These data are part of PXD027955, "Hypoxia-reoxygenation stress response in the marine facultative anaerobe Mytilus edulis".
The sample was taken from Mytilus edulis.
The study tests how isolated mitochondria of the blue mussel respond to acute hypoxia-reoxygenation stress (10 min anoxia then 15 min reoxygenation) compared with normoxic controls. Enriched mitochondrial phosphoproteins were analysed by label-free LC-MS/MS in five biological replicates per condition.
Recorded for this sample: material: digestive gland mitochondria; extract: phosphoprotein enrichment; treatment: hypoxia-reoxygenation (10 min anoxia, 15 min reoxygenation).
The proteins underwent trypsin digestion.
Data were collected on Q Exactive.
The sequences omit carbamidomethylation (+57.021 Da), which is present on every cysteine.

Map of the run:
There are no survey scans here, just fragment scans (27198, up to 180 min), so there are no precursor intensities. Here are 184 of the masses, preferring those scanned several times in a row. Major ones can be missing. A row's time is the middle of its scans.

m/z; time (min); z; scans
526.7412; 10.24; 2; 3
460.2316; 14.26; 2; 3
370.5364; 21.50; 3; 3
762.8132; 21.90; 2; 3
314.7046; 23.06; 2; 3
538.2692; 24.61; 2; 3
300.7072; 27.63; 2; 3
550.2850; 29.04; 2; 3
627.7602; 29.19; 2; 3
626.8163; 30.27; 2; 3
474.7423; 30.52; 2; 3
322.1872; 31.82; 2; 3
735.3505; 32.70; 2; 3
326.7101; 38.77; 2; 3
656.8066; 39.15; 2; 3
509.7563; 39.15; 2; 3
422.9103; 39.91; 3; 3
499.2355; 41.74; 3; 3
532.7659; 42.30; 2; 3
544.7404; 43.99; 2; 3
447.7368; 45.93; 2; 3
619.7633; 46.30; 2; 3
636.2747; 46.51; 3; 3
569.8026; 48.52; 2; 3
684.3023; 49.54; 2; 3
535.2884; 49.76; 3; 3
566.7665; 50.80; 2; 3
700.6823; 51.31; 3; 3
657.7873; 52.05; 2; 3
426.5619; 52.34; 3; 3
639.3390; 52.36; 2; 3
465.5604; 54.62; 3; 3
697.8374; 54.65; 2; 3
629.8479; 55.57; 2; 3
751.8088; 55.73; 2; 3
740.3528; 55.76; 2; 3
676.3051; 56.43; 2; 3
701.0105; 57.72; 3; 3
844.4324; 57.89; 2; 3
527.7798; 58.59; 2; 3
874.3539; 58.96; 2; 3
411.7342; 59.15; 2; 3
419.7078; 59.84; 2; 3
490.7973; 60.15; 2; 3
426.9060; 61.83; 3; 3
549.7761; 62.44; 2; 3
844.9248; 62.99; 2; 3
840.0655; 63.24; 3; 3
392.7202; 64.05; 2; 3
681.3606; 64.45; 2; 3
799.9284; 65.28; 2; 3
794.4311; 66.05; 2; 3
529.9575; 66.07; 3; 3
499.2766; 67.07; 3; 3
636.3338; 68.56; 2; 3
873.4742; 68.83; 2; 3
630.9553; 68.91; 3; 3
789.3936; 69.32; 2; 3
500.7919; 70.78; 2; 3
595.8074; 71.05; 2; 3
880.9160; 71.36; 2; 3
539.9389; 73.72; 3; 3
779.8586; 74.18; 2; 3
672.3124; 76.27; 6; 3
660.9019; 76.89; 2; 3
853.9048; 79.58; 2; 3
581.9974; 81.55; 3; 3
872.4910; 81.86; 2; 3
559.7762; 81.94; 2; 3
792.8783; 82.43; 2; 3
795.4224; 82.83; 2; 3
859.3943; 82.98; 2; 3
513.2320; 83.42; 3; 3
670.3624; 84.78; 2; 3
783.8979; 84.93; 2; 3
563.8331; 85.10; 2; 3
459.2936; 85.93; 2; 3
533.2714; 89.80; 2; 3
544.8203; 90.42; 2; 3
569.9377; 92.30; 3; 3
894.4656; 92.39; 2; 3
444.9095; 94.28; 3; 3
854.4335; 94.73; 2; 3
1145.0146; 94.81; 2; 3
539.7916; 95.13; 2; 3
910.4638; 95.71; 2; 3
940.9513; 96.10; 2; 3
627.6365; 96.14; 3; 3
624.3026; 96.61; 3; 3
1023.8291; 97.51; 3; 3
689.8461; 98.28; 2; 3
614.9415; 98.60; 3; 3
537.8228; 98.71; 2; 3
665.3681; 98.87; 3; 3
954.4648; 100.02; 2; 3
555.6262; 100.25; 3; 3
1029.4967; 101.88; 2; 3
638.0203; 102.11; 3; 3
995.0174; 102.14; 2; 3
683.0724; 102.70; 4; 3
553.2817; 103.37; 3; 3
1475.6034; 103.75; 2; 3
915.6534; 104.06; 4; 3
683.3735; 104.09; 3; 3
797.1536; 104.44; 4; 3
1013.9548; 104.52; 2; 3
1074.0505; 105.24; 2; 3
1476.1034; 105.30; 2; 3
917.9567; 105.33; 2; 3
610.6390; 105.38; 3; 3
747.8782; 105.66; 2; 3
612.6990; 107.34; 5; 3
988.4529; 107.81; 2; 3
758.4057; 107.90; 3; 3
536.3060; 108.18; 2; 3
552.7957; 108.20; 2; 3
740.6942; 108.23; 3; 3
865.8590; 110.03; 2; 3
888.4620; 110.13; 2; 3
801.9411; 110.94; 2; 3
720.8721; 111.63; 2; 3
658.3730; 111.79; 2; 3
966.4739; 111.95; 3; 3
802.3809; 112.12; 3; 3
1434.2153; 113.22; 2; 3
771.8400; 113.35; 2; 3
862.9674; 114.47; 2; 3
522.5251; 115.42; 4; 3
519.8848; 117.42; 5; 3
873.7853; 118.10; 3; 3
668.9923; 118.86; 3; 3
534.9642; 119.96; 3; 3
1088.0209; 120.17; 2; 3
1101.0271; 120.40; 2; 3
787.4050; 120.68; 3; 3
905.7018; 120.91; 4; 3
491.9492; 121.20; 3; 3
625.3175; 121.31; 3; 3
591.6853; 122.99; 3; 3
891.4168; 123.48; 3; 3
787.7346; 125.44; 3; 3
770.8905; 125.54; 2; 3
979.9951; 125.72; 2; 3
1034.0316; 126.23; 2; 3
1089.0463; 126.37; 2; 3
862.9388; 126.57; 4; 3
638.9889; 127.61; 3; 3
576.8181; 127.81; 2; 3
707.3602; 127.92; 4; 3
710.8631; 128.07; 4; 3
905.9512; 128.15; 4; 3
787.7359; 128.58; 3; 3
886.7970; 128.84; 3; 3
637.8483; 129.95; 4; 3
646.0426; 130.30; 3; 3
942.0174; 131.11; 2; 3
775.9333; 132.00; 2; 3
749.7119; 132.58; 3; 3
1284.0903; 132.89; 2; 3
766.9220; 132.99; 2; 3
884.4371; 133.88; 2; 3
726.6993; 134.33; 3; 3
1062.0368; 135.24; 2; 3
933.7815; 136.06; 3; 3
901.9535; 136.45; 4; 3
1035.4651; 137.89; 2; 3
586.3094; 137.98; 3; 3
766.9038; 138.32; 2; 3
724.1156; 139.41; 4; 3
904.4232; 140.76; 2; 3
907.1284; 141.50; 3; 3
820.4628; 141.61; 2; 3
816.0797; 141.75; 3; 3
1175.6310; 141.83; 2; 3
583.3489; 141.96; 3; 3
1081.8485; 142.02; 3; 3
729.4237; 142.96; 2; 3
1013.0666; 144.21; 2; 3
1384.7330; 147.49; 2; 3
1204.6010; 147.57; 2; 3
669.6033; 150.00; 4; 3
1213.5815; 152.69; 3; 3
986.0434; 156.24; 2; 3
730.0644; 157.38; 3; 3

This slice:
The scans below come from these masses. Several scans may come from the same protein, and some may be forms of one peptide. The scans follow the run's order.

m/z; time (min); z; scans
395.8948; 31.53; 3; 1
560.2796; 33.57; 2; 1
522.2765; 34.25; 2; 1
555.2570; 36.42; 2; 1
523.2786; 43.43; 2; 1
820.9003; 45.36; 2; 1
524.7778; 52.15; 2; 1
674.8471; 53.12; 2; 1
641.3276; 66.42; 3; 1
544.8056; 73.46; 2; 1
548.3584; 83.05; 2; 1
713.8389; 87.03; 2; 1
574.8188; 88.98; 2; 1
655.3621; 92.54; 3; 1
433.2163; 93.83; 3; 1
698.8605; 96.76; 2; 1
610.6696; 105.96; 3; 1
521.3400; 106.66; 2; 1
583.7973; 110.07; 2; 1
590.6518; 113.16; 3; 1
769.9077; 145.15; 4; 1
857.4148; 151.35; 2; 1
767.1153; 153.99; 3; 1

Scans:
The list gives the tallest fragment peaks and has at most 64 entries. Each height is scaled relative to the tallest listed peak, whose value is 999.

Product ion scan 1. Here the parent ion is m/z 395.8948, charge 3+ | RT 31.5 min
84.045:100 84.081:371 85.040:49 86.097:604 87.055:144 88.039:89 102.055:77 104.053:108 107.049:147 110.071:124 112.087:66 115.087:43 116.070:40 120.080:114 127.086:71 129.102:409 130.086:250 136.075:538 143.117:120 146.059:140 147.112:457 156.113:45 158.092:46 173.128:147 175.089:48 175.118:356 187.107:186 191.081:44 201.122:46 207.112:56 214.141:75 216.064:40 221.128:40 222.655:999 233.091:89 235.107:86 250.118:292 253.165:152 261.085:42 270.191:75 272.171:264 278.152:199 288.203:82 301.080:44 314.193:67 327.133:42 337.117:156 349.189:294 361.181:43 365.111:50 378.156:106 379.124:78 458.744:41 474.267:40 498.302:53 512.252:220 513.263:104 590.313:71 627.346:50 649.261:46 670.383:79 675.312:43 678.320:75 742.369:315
Peptide: LRVEEDIRR [0.99]
What each peak is: y3++ (222.66), L/I immonium (86.10), y1+ (175.12), b6+ (742.37), b2-NH3+ (253.17), E-H2O immonium (84.05), D immonium (88.04), E immonium (102.06), b2+ (270.19), y3-NH3++ (214.14), b2-NH3++ (127.09), y2-NH3+ (314.19), R-NH3 immonium (112.09), b4+ (498.30), b5+ (627.35), y1-NH3+ (158.09), y7++ (458.74)

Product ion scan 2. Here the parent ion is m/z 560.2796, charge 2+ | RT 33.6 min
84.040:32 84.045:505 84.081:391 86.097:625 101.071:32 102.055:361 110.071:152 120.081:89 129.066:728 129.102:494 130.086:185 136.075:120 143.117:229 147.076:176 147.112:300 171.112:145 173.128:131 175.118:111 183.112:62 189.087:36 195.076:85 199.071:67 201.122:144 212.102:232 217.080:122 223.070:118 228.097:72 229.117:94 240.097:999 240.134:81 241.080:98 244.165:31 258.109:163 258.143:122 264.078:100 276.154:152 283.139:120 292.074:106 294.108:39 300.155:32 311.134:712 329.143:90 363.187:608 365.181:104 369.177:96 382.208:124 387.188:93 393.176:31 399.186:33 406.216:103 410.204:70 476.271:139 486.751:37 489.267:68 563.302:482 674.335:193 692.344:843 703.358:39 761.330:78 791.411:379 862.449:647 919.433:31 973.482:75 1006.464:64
Peptide: EQAVESISEK [0.99]
What each peak is: b2-H2O+ (240.10), y6+ (692.34), b3-H2O+ (311.13), y8+ (862.45), L/I immonium (86.10), y3+ (363.19), E-H2O immonium (84.05), y1-H2O+ (129.10), y5+ (563.30), K-NH3 immonium (84.08), y7+ (791.41), a1+ (102.06), y1+ (147.11), AV-CO internal (143.12), y6-H2O+ (674.34), y1-NH3+ (130.09), b2+ (258.11), y2+ (276.15), AV internal (171.11), SI internal (201.12), y4+ (476.27), SI-CO internal (173.13), y2-H2O+ (258.14), ES internal (217.08), b2-NH3+ (241.08), VE internal (229.12), AVES internal (387.19), b3+ (329.14), y9-NH3+ (973.48), b4-H2O+ (410.20), ES-H2O internal (199.07), SI-H2O internal (183.11), y9-H2O++ (486.75), ES-CO internal (189.09), Q immonium (101.07), AVE internal (300.16)

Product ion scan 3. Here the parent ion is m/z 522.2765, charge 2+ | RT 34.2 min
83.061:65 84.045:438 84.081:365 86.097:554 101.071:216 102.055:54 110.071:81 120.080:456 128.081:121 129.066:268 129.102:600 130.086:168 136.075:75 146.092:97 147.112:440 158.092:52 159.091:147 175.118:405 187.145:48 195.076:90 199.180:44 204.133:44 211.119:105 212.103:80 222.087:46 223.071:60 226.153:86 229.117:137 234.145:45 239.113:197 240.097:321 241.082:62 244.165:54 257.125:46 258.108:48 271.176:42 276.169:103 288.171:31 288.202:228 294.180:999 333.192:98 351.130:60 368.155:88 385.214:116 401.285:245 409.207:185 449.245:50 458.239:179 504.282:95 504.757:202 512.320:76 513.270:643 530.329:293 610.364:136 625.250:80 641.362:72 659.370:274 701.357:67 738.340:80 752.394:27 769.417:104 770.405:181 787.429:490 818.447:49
Peptide: QQQEELIR [0.99]
What each peak is: p-H2O++ (513.27), L/I immonium (86.10), y6+ (787.43), E-H2O immonium (84.05), y1+ (175.12), b2-NH3+ (240.10), y4+ (530.33), y5+ (659.37), y3+ (401.29), y2+ (288.20), a1+ (101.07), b2-H2O+ (239.11), y6-NH3+ (770.41), y6-H2O++ (385.21), y6-H2O+ (769.42), b3-NH3+ (368.16), b6-H2O+ (738.34), b5-H2O+ (625.25), y4-H2O+ (512.32), y5-H2O+ (641.36), E immonium (102.06), y1-NH3+ (158.09), y7-H2O++ (449.25), QE internal (258.11), b2+ (257.13), y2-NH3+ (271.18)

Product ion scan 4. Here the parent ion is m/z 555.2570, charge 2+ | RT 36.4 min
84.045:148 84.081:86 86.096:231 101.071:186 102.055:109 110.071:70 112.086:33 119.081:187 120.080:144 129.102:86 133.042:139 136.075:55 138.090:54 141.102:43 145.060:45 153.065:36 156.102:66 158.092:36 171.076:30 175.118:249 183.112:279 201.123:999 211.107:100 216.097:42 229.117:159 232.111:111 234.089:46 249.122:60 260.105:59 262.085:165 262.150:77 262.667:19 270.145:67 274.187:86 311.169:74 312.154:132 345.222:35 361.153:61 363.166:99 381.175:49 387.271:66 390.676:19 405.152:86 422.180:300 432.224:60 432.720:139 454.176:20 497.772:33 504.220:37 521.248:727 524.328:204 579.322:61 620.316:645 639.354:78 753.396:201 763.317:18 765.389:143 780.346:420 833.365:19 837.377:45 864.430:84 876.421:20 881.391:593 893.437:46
Peptide: EVTCVVCSR [0.99]
What each peak is: a2+ (201.12), y4+ (521.25), y5+ (620.32), y7+ (881.39), y6+ (780.35), y3+ (422.18), y1+ (175.12), TC internal (262.09), b2+ (229.12), E-H2O immonium (84.05), C(cam) immonium (133.04), b3-H2O+ (312.15), CV-CO internal (232.11), a1+ (102.06), b2-H2O+ (211.11), y3-NH3+ (405.15), y2+ (262.15), VTC internal (361.15), CV internal (260.11), TC-CO internal (234.09), y4-NH3+ (504.22), y1-NH3+ (158.09), R-NH3 immonium (112.09), y6++ (390.68), y6-NH3+ (763.32)

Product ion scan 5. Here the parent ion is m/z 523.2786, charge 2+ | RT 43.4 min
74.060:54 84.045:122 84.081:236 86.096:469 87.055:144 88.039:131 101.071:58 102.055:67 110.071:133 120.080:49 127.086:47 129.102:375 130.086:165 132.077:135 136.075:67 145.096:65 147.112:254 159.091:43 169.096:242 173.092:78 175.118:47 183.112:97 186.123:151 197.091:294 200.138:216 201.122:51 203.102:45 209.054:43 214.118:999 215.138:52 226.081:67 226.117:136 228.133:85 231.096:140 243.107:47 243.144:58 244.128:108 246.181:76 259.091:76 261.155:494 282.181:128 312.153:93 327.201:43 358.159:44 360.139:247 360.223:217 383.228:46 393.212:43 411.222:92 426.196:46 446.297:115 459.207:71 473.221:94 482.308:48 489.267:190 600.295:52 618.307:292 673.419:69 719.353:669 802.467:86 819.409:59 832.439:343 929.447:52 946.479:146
Peptide: VNITEEVNK [0.99]
What each peak is: b2+ (214.12), y6+ (719.35), y2+ (261.16), L/I immonium (86.10), y1-H2O+ (129.10), y7+ (832.44), b2-NH3+ (197.09), y5+ (618.31), y1+ (147.11), TEE internal (360.14), K-NH3 immonium (84.08), y3+ (360.22), NI-CO internal (200.14), y4+ (489.27), y1-NH3+ (130.09), a2+ (186.12), y8+ (946.48), N immonium (87.06), TE internal (231.10), E-H2O immonium (84.05), y2-NH3+ (244.13), ITEE internal (473.22), b4-NH3+ (411.22), NI internal (228.13), EE internal (259.09), TEEV internal (459.21), E immonium (102.06), y2-H2O+ (243.14), T immonium (74.06), IT internal (215.14), y5-H2O+ (600.30), y8-NH3+ (929.45), TE-CO internal (203.10), EEV internal (358.16), b3+ (327.20)

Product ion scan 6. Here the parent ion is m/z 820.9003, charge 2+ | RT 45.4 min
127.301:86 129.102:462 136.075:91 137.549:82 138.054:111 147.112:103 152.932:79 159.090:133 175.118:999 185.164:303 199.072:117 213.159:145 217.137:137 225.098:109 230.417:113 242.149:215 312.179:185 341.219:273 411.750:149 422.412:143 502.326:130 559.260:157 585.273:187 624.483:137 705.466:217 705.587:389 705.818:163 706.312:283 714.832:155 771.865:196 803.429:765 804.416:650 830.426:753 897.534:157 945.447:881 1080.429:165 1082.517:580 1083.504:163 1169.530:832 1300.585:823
Peptide: VLQMSHDQNYLHR [0.99]
What each peak is: y1+ (175.12), y7+ (945.45), y9+ (1169.53), y10+ (1300.59), y6+ (830.43), y8+ (1082.52), a2+ (185.16), y11-NH3++ (706.31), b3+ (341.22), LQ internal (242.15), y9++ (585.27), y2+ (312.18), y11-H2O++ (705.82), y11++ (714.83), b2+ (213.16), SH internal (225.10), Y immonium (136.08)

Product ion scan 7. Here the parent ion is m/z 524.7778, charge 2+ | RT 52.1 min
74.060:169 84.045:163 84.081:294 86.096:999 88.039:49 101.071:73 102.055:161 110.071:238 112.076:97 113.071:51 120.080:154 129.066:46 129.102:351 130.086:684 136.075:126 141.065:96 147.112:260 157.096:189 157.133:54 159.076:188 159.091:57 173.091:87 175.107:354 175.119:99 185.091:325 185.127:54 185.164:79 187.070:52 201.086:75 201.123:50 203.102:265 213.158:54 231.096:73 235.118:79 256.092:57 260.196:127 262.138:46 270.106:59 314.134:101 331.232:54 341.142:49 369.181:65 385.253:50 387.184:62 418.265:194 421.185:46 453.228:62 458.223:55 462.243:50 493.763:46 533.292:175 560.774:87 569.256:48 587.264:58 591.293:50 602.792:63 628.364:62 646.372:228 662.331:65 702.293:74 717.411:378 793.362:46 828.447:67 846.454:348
Peptide: TTEALDSALK [0.99]
What each peak is: L/I immonium (86.10), y1-NH3+ (130.09), y7+ (717.41), a2+ (175.11), y1-H2O+ (129.10), y8+ (846.45), b2-H2O+ (185.09), K-NH3 immonium (84.08), b2+ (203.10), y1+ (147.11), y6+ (646.37), y4+ (418.27), SA internal (159.08), y5+ (533.29), a1+ (74.06), E-H2O immonium (84.05), E immonium (102.06), y2+ (260.20), b3-H2O+ (314.13), SA-H2O internal (141.07), EA-CO internal (173.09), EA internal (201.09), TE internal (231.10), y8-H2O+ (828.45), ALDS internal (387.18), y6-H2O+ (628.36), AL internal (185.13), y3+ (331.23), AL-CO internal (157.13), D immonium (88.04)

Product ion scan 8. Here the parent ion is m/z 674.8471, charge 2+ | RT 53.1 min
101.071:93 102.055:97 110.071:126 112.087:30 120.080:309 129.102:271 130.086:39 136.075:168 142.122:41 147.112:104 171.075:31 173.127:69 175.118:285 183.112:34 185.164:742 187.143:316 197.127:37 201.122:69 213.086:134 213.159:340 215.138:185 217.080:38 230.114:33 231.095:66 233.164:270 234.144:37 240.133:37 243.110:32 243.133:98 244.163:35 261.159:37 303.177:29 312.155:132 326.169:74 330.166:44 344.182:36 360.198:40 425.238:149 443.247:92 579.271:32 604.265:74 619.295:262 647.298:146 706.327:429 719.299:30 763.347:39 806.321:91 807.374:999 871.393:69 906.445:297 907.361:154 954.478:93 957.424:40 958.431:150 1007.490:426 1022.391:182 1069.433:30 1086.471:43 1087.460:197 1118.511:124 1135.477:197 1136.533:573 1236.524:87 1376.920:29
Peptide: VIETVTSGMQQR [0.99]
What each peak is: y7+ (807.37), a2+ (185.16), y10+ (1136.53), y6+ (706.33), y9+ (1007.49), b2+ (213.16), y8+ (906.45), y1+ (175.12), y5+ (619.30), IE-CO internal (215.14), b4-H2O+ (425.24), ET-H2O internal (213.09), ETV-H2O internal (312.16), y10-H2O+ (1118.51), IE internal (243.13), E immonium (102.06), Q immonium (101.07), b4+ (443.25), IET-H2O internal (326.17), TV internal (201.12), TV-CO internal (173.13), ET internal (231.10), ETV internal (330.17), IET internal (344.18), TV-H2O internal (183.11), R-NH3 immonium (112.09), y2+ (303.18)

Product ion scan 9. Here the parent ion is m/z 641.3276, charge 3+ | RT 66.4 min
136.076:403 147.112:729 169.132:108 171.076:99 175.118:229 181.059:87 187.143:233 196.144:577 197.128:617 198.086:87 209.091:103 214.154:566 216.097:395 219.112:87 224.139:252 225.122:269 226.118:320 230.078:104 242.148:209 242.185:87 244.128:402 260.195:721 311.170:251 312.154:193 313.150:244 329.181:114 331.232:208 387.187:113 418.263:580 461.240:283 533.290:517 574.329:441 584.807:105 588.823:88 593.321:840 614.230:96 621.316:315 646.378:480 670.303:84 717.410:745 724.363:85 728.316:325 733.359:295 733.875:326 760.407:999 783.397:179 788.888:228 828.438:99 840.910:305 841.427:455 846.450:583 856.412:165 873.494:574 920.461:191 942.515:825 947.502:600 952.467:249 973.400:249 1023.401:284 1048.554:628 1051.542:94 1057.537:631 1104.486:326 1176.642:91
Against scan 7, this peptide measures about 873.42 Da heavier. The peaks in common include scan 7's y1+, y2+, y3+, y4+, y5+, y6+, y7+ and y8+.
Peptide: QLSQSSDKTTEALDSALK [0.99]
What each peak is: y7+ (717.41), y1+ (147.11), y2+ (260.20), y10+ (1048.55), y9+ (947.50), y8+ (846.45), y4+ (418.26), a2+ (214.15), y5+ (533.29), y6+ (646.38), DK internal (244.13), SQ internal (216.10), b7-H2O+ (728.32), y16++ (840.91), y14++ (733.36), b2-NH3+ (225.12), b2-H2O+ (224.14), b3-H2O+ (311.17), y15-NH3++ (788.89), b2+ (242.15), y3+ (331.23), b3-NH3+ (312.15), b8-H2O+ (856.41), b3+ (329.18), ALDS internal (387.19), y8-H2O+ (828.44), y11+ (1176.64), y11++ (588.82), SQ-H2O internal (198.09), y2-H2O+ (242.19), y14-H2O++ (724.36)

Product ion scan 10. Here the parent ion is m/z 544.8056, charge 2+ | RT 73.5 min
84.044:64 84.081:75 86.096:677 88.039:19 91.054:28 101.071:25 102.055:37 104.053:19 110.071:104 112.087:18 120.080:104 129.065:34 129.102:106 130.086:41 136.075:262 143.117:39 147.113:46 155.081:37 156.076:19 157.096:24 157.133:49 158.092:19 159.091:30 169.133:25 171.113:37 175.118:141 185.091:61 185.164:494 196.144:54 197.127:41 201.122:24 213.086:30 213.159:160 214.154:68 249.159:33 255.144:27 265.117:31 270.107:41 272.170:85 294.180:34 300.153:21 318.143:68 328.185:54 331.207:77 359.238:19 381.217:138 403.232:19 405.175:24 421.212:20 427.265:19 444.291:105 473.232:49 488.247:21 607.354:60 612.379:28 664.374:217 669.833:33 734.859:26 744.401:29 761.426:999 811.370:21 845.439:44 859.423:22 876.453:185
Peptide: LVDPGYIGVR [0.99]
What each peak is: y7+ (761.43), L/I immonium (86.10), a2+ (185.16), Y immonium (136.08), y6+ (664.37), y8+ (876.45), b2+ (213.16), y1+ (175.12), y7++ (381.22), GV-CO internal (129.10), y4+ (444.29), y3+ (331.21), PGY internal (318.14), DP-CO internal (185.09), y5+ (607.35), b3+ (328.19), DPG internal (270.11), IG-CO internal (143.12), PG internal (155.08), IG internal (171.11), DP internal (213.09), y7-NH3+ (744.40), GV internal (157.10), y8-NH3+ (859.42), PGYIG internal (488.25), D immonium (88.04), y1-NH3+ (158.09), y4-NH3+ (427.27), R-NH3 immonium (112.09)

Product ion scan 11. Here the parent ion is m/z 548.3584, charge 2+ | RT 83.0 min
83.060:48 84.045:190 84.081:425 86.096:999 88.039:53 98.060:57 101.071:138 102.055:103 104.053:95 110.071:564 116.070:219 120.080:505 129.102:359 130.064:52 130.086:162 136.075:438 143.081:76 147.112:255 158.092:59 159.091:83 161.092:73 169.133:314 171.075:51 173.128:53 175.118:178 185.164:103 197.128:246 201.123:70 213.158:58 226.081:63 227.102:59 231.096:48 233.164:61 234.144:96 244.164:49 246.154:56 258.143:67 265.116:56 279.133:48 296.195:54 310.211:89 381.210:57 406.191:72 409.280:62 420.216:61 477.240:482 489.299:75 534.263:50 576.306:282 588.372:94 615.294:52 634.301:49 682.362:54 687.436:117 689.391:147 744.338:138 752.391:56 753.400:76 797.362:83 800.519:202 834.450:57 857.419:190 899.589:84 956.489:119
Peptide: VPVLVVTLQK [0.99]
What each peak is: L/I immonium (86.10), K-NH3 immonium (84.08), y1-H2O+ (129.10), a2+ (169.13), y1+ (147.11), b2+ (197.13), y7+ (800.52), Q-NH3 immonium (84.05), y1-NH3+ (130.09), Q immonium (101.07), y6+ (687.44), y5+ (588.37), PVL internal (310.21), y8+ (899.59), y4+ (489.30), y2-NH3+ (258.14), b4+ (409.28), b3+ (296.20)
Apparently also in the isolation window: KEEIDEIVLVGGSTR [z=3] - y1+ (175.12), y4+ (420.22), y5+ (477.24), y6+ (576.31), b5+ (615.29), y7+ (689.39), b6+ (744.34), b7+ (857.42), b8+ (956.49)

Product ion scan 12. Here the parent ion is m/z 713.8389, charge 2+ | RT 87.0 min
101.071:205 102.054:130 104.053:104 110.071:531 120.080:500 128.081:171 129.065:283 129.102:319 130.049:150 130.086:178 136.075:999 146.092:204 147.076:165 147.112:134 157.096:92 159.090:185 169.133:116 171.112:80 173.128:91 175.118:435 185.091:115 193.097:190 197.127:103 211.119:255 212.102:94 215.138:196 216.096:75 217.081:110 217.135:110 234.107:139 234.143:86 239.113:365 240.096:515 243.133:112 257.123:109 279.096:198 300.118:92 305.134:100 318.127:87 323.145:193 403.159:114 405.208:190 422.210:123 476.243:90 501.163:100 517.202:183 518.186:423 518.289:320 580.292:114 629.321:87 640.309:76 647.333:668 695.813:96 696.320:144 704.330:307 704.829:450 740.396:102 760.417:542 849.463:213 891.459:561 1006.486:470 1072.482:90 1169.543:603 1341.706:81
Peptide: QQYDMIELTER with an M+1 precursor [0.99]
What each peak is: Y immonium (136.08), y5+ (647.33), y9+ (1169.54), y7+ (891.46), y6+ (760.42), b2-NH3+ (240.10), y8+ (1006.49), p-H2O++ isotope (704.83), y1+ (175.12), b4-NH3+ (518.19), b2-H2O+ (239.11), y4+ (518.29), p-H2O++ (704.33), a1+ (101.07), YD internal (279.10), LT internal (215.14), y3+ (405.21), b4-H2O+ (517.20), E immonium (102.05), b3-NH3+ (403.16), IE internal (243.13), b2+ (257.12), M immonium (104.05), LT-H2O internal (197.13), y5-H2O+ (629.32)

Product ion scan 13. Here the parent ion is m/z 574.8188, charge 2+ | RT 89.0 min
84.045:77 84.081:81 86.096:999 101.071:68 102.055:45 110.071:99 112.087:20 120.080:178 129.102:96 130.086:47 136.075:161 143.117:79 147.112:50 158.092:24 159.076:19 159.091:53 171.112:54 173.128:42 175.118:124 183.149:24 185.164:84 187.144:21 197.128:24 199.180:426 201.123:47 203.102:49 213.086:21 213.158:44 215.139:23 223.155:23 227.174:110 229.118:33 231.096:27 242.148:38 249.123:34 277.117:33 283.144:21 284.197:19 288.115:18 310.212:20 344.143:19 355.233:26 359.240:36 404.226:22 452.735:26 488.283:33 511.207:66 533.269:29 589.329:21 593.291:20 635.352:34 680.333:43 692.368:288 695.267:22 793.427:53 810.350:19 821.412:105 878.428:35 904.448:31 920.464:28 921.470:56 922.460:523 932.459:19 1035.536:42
Peptide: LITEGFELAR [0.99]
What each peak is: L/I immonium (86.10), y8+ (922.46), a2+ (199.18), y6+ (692.37), F immonium (120.08), y1+ (175.12), b2+ (227.17), y7+ (821.41), E-H2O immonium (84.05), TE-CO internal (203.10), E immonium (102.06), y9+ (1035.54), y3+ (359.24), y5+ (635.35), FE-CO internal (249.12), FE internal (277.12), y4+ (488.28), y8-H2O+ (904.45), TE internal (231.10), y8-H2O++ (452.74), IT-H2O internal (197.13), y1-NH3+ (158.09), IT internal (215.14), IT-CO internal (187.14), TE-H2O internal (213.09), R-NH3 immonium (112.09), b3-H2O+ (310.21)

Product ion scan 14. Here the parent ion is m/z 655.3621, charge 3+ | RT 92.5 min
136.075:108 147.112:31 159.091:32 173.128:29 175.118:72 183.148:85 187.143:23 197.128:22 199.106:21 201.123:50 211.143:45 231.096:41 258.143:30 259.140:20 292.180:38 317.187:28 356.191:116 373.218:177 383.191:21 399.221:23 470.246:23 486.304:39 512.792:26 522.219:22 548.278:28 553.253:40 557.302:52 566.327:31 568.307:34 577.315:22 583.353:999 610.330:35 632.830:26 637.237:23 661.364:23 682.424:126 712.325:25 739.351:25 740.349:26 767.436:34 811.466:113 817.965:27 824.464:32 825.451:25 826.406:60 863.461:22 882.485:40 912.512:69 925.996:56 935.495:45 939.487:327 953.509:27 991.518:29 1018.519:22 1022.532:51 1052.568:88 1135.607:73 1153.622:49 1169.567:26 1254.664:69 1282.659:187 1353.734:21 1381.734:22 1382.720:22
Peptide: LSEARPIGDLTEVPLPTR [0.99]
What each peak is: y5+ (583.35), b9+ (939.49), b12+ (1282.66), y3+ (373.22), y6+ (682.42), y3-NH3+ (356.19), y7+ (811.47), b10+ (1052.57), PI-CO internal (183.15), b11-H2O+ (1135.61), y1+ (175.12), a12+ (1254.66), y8+ (912.51), y17++ (926.00), b5+ (557.30), b2+ (201.12), b11+ (1153.62), PI internal (211.14), TE internal (231.10), y16++ (882.49), y4+ (486.30), y5++ (292.18), b7+ (767.44), b11-H2O++ (568.31), b8+ (824.46), y5-NH3+ (566.33), a2+ (173.13), y15++ (817.97), b12-H2O++ (632.83), b9++ (470.25), IGDL internal (399.22), b11++ (577.32), b13+ (1381.73), VP internal (197.13), b4-H2O+ (383.19), a13+ (1353.73), PT internal (199.11), y2-NH3+ (259.14)

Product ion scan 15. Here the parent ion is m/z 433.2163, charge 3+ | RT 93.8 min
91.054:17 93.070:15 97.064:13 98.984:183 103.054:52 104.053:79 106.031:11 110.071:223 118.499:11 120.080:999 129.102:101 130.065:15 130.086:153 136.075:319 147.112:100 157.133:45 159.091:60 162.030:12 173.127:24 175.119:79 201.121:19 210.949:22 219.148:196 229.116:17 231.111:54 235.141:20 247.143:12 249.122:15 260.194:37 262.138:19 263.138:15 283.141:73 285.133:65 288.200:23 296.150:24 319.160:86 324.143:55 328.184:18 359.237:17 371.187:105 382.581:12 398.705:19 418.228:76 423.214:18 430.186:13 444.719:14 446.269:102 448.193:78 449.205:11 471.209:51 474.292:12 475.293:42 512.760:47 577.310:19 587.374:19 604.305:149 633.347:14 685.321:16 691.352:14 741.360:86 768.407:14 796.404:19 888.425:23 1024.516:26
Peptide: FVYFHWVGDK [0.99]
What each peak is: F immonium (120.08), Y immonium (136.08), H immonium (110.07), a2+ (219.15), y1-NH3+ (130.09), y5+ (604.31), y6++ (371.19), y1-H2O+ (129.10), y1+ (147.11), y3+ (319.16), y6+ (741.36), YFH internal (448.19), y4+ (418.23), FH internal (285.13), W immonium (159.09), HW internal (324.14), FHW internal (471.21), HW-CO internal (296.15), y7+ (888.43), VY-CO internal (235.14), y2+ (262.14), HWV internal (423.21), VY internal (263.14), y7++ (444.72), b2+ (247.14)

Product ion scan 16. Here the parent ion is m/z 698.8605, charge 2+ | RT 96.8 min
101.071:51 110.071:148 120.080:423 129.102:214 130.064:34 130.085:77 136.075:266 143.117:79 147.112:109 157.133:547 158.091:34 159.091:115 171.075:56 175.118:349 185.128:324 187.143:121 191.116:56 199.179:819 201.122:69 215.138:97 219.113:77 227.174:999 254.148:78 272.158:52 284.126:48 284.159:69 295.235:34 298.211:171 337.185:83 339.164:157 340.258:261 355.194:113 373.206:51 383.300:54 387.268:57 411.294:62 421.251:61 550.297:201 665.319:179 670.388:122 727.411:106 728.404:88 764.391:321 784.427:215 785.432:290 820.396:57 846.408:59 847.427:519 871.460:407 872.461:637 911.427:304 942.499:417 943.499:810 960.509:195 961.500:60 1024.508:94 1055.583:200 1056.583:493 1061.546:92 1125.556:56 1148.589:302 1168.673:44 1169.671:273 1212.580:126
Peptide: AISTIM[Oxidation]VDEVFR [0.99]
What each peak is: a2+ (157.13), b8+ (847.43), F immonium (120.08), y1+ (175.12), b2+ (185.13), y6+ (764.39), y7+ (911.43), y10-CH4SO+ (1148.59), y4+ (550.30), y8-CH4SO+ (960.51), y5+ (665.32), y10+ (1212.58), b4-H2O+ (355.19), y8+ (1024.51), b3-H2O+ (254.15), y3+ (421.25), y9+ (1125.56), b3+ (272.16), b4+ (373.21), y1-NH3+ (158.09)
Apparently also in the isolation window: LIILASGGPGELVR [z=2] - b2+ (227.17), b3+ (340.26), y3+ (387.27), y6+ (670.39), y7+ (727.41), y8+ (784.43), y9+ (871.46), y10+ (942.50), y11+ (1055.58)

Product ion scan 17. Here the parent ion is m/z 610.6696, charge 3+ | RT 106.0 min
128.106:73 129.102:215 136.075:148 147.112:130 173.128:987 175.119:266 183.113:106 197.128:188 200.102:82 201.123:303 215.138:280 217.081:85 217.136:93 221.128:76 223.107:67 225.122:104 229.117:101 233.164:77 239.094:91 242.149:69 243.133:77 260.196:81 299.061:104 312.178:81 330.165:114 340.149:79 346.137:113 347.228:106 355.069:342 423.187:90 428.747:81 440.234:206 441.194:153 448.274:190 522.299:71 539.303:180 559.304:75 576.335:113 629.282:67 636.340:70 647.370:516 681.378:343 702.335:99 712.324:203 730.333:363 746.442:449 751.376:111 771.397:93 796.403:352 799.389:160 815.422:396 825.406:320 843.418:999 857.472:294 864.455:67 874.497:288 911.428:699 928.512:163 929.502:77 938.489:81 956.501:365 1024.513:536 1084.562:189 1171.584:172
Peptide: EIDRDTLIQVAQTSLK [0.99]
What each peak is: b7+ (843.42), y6+ (647.37), y7+ (746.44), a7+ (815.42), b8+ (956.50), b6+ (730.33), b7-H2O+ (825.41), y8-NH3+ (857.47), y8+ (874.50), a2+ (215.14), y1-H2O+ (129.10), b6-H2O+ (712.32), y4+ (448.27), b9+ (1084.56), a8+ (928.51), y1+ (147.11), a3+ (330.17), y5+ (576.34), y3+ (347.23), b2-H2O+ (225.12), ID internal (229.12), a6+ (702.34), DT internal (217.08), AQ internal (200.10), b8-H2O+ (938.49), y2+ (260.20), y8-H2O++ (428.75), b3-H2O+ (340.15), b2+ (243.13), y5-NH3+ (559.30), IQ internal (242.15), b5+ (629.28)
Apparently also in the isolation window: TVELDTFLDDAAVQHR [z=3] - y1+ (175.12), b2+ (201.12), y2+ (312.18), y3+ (440.23), y4+ (539.30), y6+ (681.38), y7+ (796.40), y8+ (911.43), y9+ (1024.51), y10+ (1171.58)

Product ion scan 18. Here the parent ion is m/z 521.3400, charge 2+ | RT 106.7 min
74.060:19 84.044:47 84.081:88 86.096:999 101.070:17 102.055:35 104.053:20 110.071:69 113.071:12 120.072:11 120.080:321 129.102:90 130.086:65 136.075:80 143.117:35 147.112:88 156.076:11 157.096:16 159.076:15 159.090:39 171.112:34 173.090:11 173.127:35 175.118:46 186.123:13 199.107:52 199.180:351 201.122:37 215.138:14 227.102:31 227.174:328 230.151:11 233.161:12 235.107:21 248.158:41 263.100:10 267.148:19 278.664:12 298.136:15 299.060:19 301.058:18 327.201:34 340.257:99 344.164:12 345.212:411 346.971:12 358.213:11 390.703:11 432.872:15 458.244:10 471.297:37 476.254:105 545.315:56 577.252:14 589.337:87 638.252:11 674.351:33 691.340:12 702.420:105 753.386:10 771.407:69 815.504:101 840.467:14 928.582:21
Peptide: ILILLMPTK [0.99]
What each peak is: L/I immonium (86.10), y3+ (345.21), a2+ (199.18), b2+ (227.17), y6+ (702.42), y4+ (476.25), y7+ (815.50), b3+ (340.26), y1-H2O+ (129.10), K-NH3 immonium (84.08), y1+ (147.11), y5+ (589.34), y1-NH3+ (130.09), PT internal (199.11), y2+ (248.16), ILLM internal (471.30), PT-CO internal (171.11), y3-H2O+ (327.20), y8+ (928.58), M immonium (104.05), T immonium (74.06), y2-H2O+ (230.15), LLM internal (358.21), y4-H2O+ (458.24)

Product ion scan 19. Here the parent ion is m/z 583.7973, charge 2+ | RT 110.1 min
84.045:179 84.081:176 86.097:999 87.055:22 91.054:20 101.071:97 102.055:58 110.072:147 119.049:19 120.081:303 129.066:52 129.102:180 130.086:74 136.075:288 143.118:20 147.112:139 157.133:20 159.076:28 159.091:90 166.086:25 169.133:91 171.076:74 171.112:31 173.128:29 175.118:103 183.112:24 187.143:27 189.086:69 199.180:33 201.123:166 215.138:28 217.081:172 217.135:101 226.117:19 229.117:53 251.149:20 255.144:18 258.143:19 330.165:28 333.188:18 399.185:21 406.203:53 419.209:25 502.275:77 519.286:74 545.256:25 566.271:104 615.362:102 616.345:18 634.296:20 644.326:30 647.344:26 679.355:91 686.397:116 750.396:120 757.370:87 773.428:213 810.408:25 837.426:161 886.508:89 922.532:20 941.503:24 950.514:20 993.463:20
Peptide: TDLSALFM[Oxidation]PR [0.99]
What each peak is: L/I immonium (86.10), F immonium (120.08), y7-CH4SO+ (773.43), b2+ (217.08), y7+ (837.43), y6+ (750.40), y6-CH4SO+ (686.40), y4+ (566.27), y1+ (175.12), y5-CH4SO+ (615.36), y5+ (679.36), y8-CH4SO+ (886.51), y4-CH4SO+ (502.28), a2+ (189.09), b3+ (330.17), y3+ (419.21), b4-H2O+ (399.19), y8+ (950.51), y2-NH3+ (255.14)
Apparently also in the isolation window: KLEAAEDIAYQLSGSR [z=3] - y4+ (406.20), y5+ (519.29), y6+ (647.34), b7+ (757.37), y7+ (810.41)

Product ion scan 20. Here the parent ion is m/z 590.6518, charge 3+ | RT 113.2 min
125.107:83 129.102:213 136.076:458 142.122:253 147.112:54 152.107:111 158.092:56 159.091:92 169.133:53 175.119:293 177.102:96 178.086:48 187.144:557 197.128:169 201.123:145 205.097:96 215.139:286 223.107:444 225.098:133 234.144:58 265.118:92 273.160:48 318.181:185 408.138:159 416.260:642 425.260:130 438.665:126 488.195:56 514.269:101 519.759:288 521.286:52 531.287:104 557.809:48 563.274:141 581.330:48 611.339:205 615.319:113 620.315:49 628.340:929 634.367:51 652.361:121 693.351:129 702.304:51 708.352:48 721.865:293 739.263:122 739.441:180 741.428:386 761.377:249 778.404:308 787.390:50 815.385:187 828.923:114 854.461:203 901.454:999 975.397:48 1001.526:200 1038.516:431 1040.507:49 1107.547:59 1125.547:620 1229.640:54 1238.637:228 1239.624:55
Peptide: LTLGFLSHCLPDLQR [0.99]
What each peak is: y7+ (901.45), y5+ (628.34), y3+ (416.26), y9+ (1125.55), a2+ (187.14), y8+ (1038.52), y6+ (741.43), y13++ (778.40), y1+ (175.12), y12++ (721.87), y8++ (519.76), b2+ (215.14), y10+ (1238.64), LGF internal (318.18), b2-H2O+ (197.13), LS internal (201.12), y9++ (563.27), SH internal (225.10), y11++ (693.35), y14++ (828.92), y4+ (531.29), GF internal (205.10), GF-CO internal (177.10), y9-H2O+ (1107.55), y1-NH3+ (158.09)
Apparently also in the isolation window: SYYEDLFDKWHIR [z=3] - y3+ (425.26), y4+ (611.34), y6+ (854.46), y7+ (1001.53), y9+ (1229.64)

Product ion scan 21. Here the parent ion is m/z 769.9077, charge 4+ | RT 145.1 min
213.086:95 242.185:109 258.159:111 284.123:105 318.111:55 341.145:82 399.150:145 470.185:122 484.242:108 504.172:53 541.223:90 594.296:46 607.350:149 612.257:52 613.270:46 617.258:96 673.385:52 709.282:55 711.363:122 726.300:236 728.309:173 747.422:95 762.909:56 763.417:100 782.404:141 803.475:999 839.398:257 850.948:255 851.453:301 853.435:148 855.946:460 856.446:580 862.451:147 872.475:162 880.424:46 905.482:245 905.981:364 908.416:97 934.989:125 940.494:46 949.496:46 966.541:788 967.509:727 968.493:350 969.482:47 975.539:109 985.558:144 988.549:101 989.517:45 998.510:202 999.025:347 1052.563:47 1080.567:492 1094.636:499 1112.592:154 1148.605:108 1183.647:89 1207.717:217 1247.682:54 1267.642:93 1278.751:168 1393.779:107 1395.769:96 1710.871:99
Peptide: KIPDGAEAANIWVGEMDALKYPVTAFIR with an M+1 precursor [0.99]
What each peak is: y7+ (803.48), y8+ (966.54), y15++ isotope (856.45), y9+ (1094.64), b11+ (1080.57), y15++ (855.95), y16++ isotope (905.98), y16++ (905.48), y10+ (1207.72), y17++ (998.51), y11+ (1278.75), y5+ (607.35), b9+ (853.44), b8+ (782.40), b7+ (711.36), PDGAE internal (470.19), b2+ (242.19), b10++ (484.24), y12+ (1393.78), y13++ isotope (763.42), y15+ (1710.87), PD internal (213.09), PDGAEA internal (541.22), PDGA internal (341.15), y13++ (762.91), GEM internal (318.11), a11+ (1052.56), y8-NH3+ (949.50), y17-H2O++ (989.52)

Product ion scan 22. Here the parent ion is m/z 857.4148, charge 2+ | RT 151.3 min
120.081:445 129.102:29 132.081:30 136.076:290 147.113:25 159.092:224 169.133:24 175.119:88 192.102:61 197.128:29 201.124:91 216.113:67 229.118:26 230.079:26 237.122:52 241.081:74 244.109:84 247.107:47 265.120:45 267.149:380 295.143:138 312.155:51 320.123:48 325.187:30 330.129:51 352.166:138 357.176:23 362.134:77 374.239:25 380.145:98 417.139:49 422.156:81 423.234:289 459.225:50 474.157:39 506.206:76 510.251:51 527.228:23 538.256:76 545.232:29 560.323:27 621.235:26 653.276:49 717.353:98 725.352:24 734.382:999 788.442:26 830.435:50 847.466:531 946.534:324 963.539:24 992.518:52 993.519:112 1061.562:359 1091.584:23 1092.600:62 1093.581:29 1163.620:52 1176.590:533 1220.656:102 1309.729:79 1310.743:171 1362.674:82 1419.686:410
Peptide: FFGWDDVLPVDFTR [0.99]
What each peak is: y6+ (734.38), y7+ (847.47), F immonium (120.08), y12+ (1419.69), a2+ (267.15), y9+ (1061.56), y8+ (946.53), y3+ (423.23), W immonium (159.09), b2+ (295.14), b3+ (352.17), y6-NH3+ (717.35), y1+ (175.12), GW internal (244.11), y11+ (1362.67), y4+ (538.26), FGWD internal (506.21), GW-CO internal (216.11), DDV internal (330.13), PVD internal (312.16), PVDF internal (459.23), y7-NH3+ (830.44), WDD internal (417.14), b5+ (653.28), PV internal (197.13), PV-CO internal (169.13)
Apparently also in the isolation window: YTDIGAVGFDLWQVK [z=2] - y1+ (147.11), b2+ (265.12), y3+ (374.24), b3+ (380.15), y8+ (992.52), y9+ (1091.58)

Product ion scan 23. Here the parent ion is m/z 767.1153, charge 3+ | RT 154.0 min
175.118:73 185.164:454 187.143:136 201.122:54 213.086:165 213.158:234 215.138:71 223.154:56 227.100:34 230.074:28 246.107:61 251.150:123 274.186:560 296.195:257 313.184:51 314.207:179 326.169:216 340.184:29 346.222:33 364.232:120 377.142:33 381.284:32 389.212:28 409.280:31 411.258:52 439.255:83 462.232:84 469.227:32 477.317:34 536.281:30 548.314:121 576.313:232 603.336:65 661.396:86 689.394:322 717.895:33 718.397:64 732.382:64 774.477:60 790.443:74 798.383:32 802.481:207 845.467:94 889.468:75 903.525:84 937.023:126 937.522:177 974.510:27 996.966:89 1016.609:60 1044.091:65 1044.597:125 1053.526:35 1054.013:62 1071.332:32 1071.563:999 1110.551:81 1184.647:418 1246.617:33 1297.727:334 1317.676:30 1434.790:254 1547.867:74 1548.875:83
Peptide: LVTLPDILHLLPELETLDVR [0.99]
What each peak is: y9+ (1071.56), y2+ (274.19), a2+ (185.16), y10+ (1184.65), y11+ (1297.73), PDILHL internal (689.39), b3-H2O+ (296.20), y12+ (1434.79), b2+ (213.16), PDILH internal (576.31), LPD internal (326.17), b3+ (314.21), y16++ isotope (937.52), PD internal (213.09), TL-CO internal (187.14), y16++ (937.02), y18++ isotope (1044.60), LH internal (251.15), ILH internal (364.23), y7+ (845.47), LPDI internal (439.26), y13+ isotope (1548.88), y13+ (1547.87), y1+ (175.12), TL internal (215.14), y5+ (603.34), y18++ (1044.09), y6+ (732.38), LH-CO internal (223.15), VT internal (201.12), VTLP internal (411.26), PE internal (227.10), ILHL internal (477.32), y12++ (717.90), PELE internal (469.23), b4-H2O+ (409.28), y9++ (536.28), LPE internal (340.18), y3+ (389.21), y8+ (974.51)

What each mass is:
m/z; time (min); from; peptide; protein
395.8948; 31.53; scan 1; LRVEEDIRR; TNNT3 (A0A8S3V1C3)
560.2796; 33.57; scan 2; EQAVESISEK; Uncharacterized protein (A0A8S3QH57)
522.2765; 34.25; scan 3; QQQEELIR; Golgi resident protein GCP60 (A0A8S3QX20)
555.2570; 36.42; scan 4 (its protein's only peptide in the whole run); EVTCVVCSR; Uncharacterized protein (A0A8S3TG42) (rests on one peptide)
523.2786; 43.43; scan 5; VNITEEVNK; Anion exchange protein (A0A8S3UE37)
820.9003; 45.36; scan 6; VLQMSHDQNYLHR; PPP2R1 (A0A8S3R522)
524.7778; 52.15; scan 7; TTEALDSALK; Phosphatidate cytidylyltransferase (A0A8S3VNZ1)
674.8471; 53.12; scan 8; VIETVTSGMQQR; Coactosin-like protein (A0A8S3SND5)
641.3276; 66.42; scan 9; QLSQSSDKTTEALDSALK; Phosphatidate cytidylyltransferase (A0A8S3VNZ1)
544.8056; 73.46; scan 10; LVDPGYIGVR; Anion exchange protein (A0A8S3UE37)
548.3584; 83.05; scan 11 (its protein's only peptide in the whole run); VPVLVVTLQK; UspA domain-containing protein (A0A8S3TZ08) (rests on one peptide)
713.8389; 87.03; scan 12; QQYDMIELTER with an M+1 precursor; TNNT3 (A0A8S3V1C3)
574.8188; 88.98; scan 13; LITEGFELAR; CCT6 (A0A8S3R0A9)
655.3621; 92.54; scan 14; LSEARPIGDLTEVPLPTR; Anion exchange protein (A0A8S3UE37)
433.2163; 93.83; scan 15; FVYFHWVGDK; Coactosin-like protein (A0A8S3SND5)
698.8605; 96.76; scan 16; AISTIM[Oxidation]VDEVFR; Anion exchange protein (A0A8S3UE37)
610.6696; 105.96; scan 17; EIDRDTLIQVAQTSLK; CCT6 (A0A8S3R0A9)
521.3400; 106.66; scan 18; ILILLMPTK; Anion exchange protein (A0A8S3UE37)
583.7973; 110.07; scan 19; TDLSALFM[Oxidation]PR; Protein flightless-1 homolog,Protein flightless-1 (A0A8S3ULR6)
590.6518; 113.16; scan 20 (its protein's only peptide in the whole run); LTLGFLSHCLPDLQR; BLOC1S6 (A0A8S3U400) (rests on one peptide)
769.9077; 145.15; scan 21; KIPDGAEAANIWVGEMDALKYPVTAFIR with an M+1 precursor; Anion exchange protein (A0A8S3UE37)
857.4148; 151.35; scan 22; FFGWDDVLPVDFTR; Protein flightless-1 homolog,Protein flightless-1 (A0A8S3ULR6)
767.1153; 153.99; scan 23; LVTLPDILHLLPELETLDVR; Protein flightless-1 homolog,Protein flightless-1 (A0A8S3ULR6)

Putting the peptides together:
- Scans 1 and 12: 2 peptides of TNNT3 (MEDL_60053, A0A8S3V1C3). These scans cover residues 76-84 and 205-215 of its 236 residues.
- Scans 5, 10, 14, 16, 18 and 21: 6 peptides of Anion exchange protein (MEDL_56177, A0A8S3UE37). These scans cover residues 34-43, 286-331, 352-363, 945-953 and 1086-1094 of its 1140 residues.
- Scans 7 and 9: 2 peptides of Phosphatidate cytidylyltransferase (MEDL_68329, A0A8S3VNZ1). These scans cover residues 44-61 of its 451 residues.
- Scans 8 and 15: 2 peptides of Coactosin-like protein (MEDL_36084, A0A8S3SND5). These scans cover residues 82-91 and 145-156 of its 1191 residues.
- Scans 13 and 17: 2 peptides of CCT6 (MEDL_17464, A0A8S3R0A9). These scans cover residues 118-127 and 142-157 of its 332 residues.
- Scans 19, 22 and 23: 3 peptides of Protein flightless-1 homolog,Protein flightless-1 (MEDL_56595, A0A8S3ULR6). These scans cover residues 1022-1041, 1488-1501 and 1524-1533 of its 1738 residues.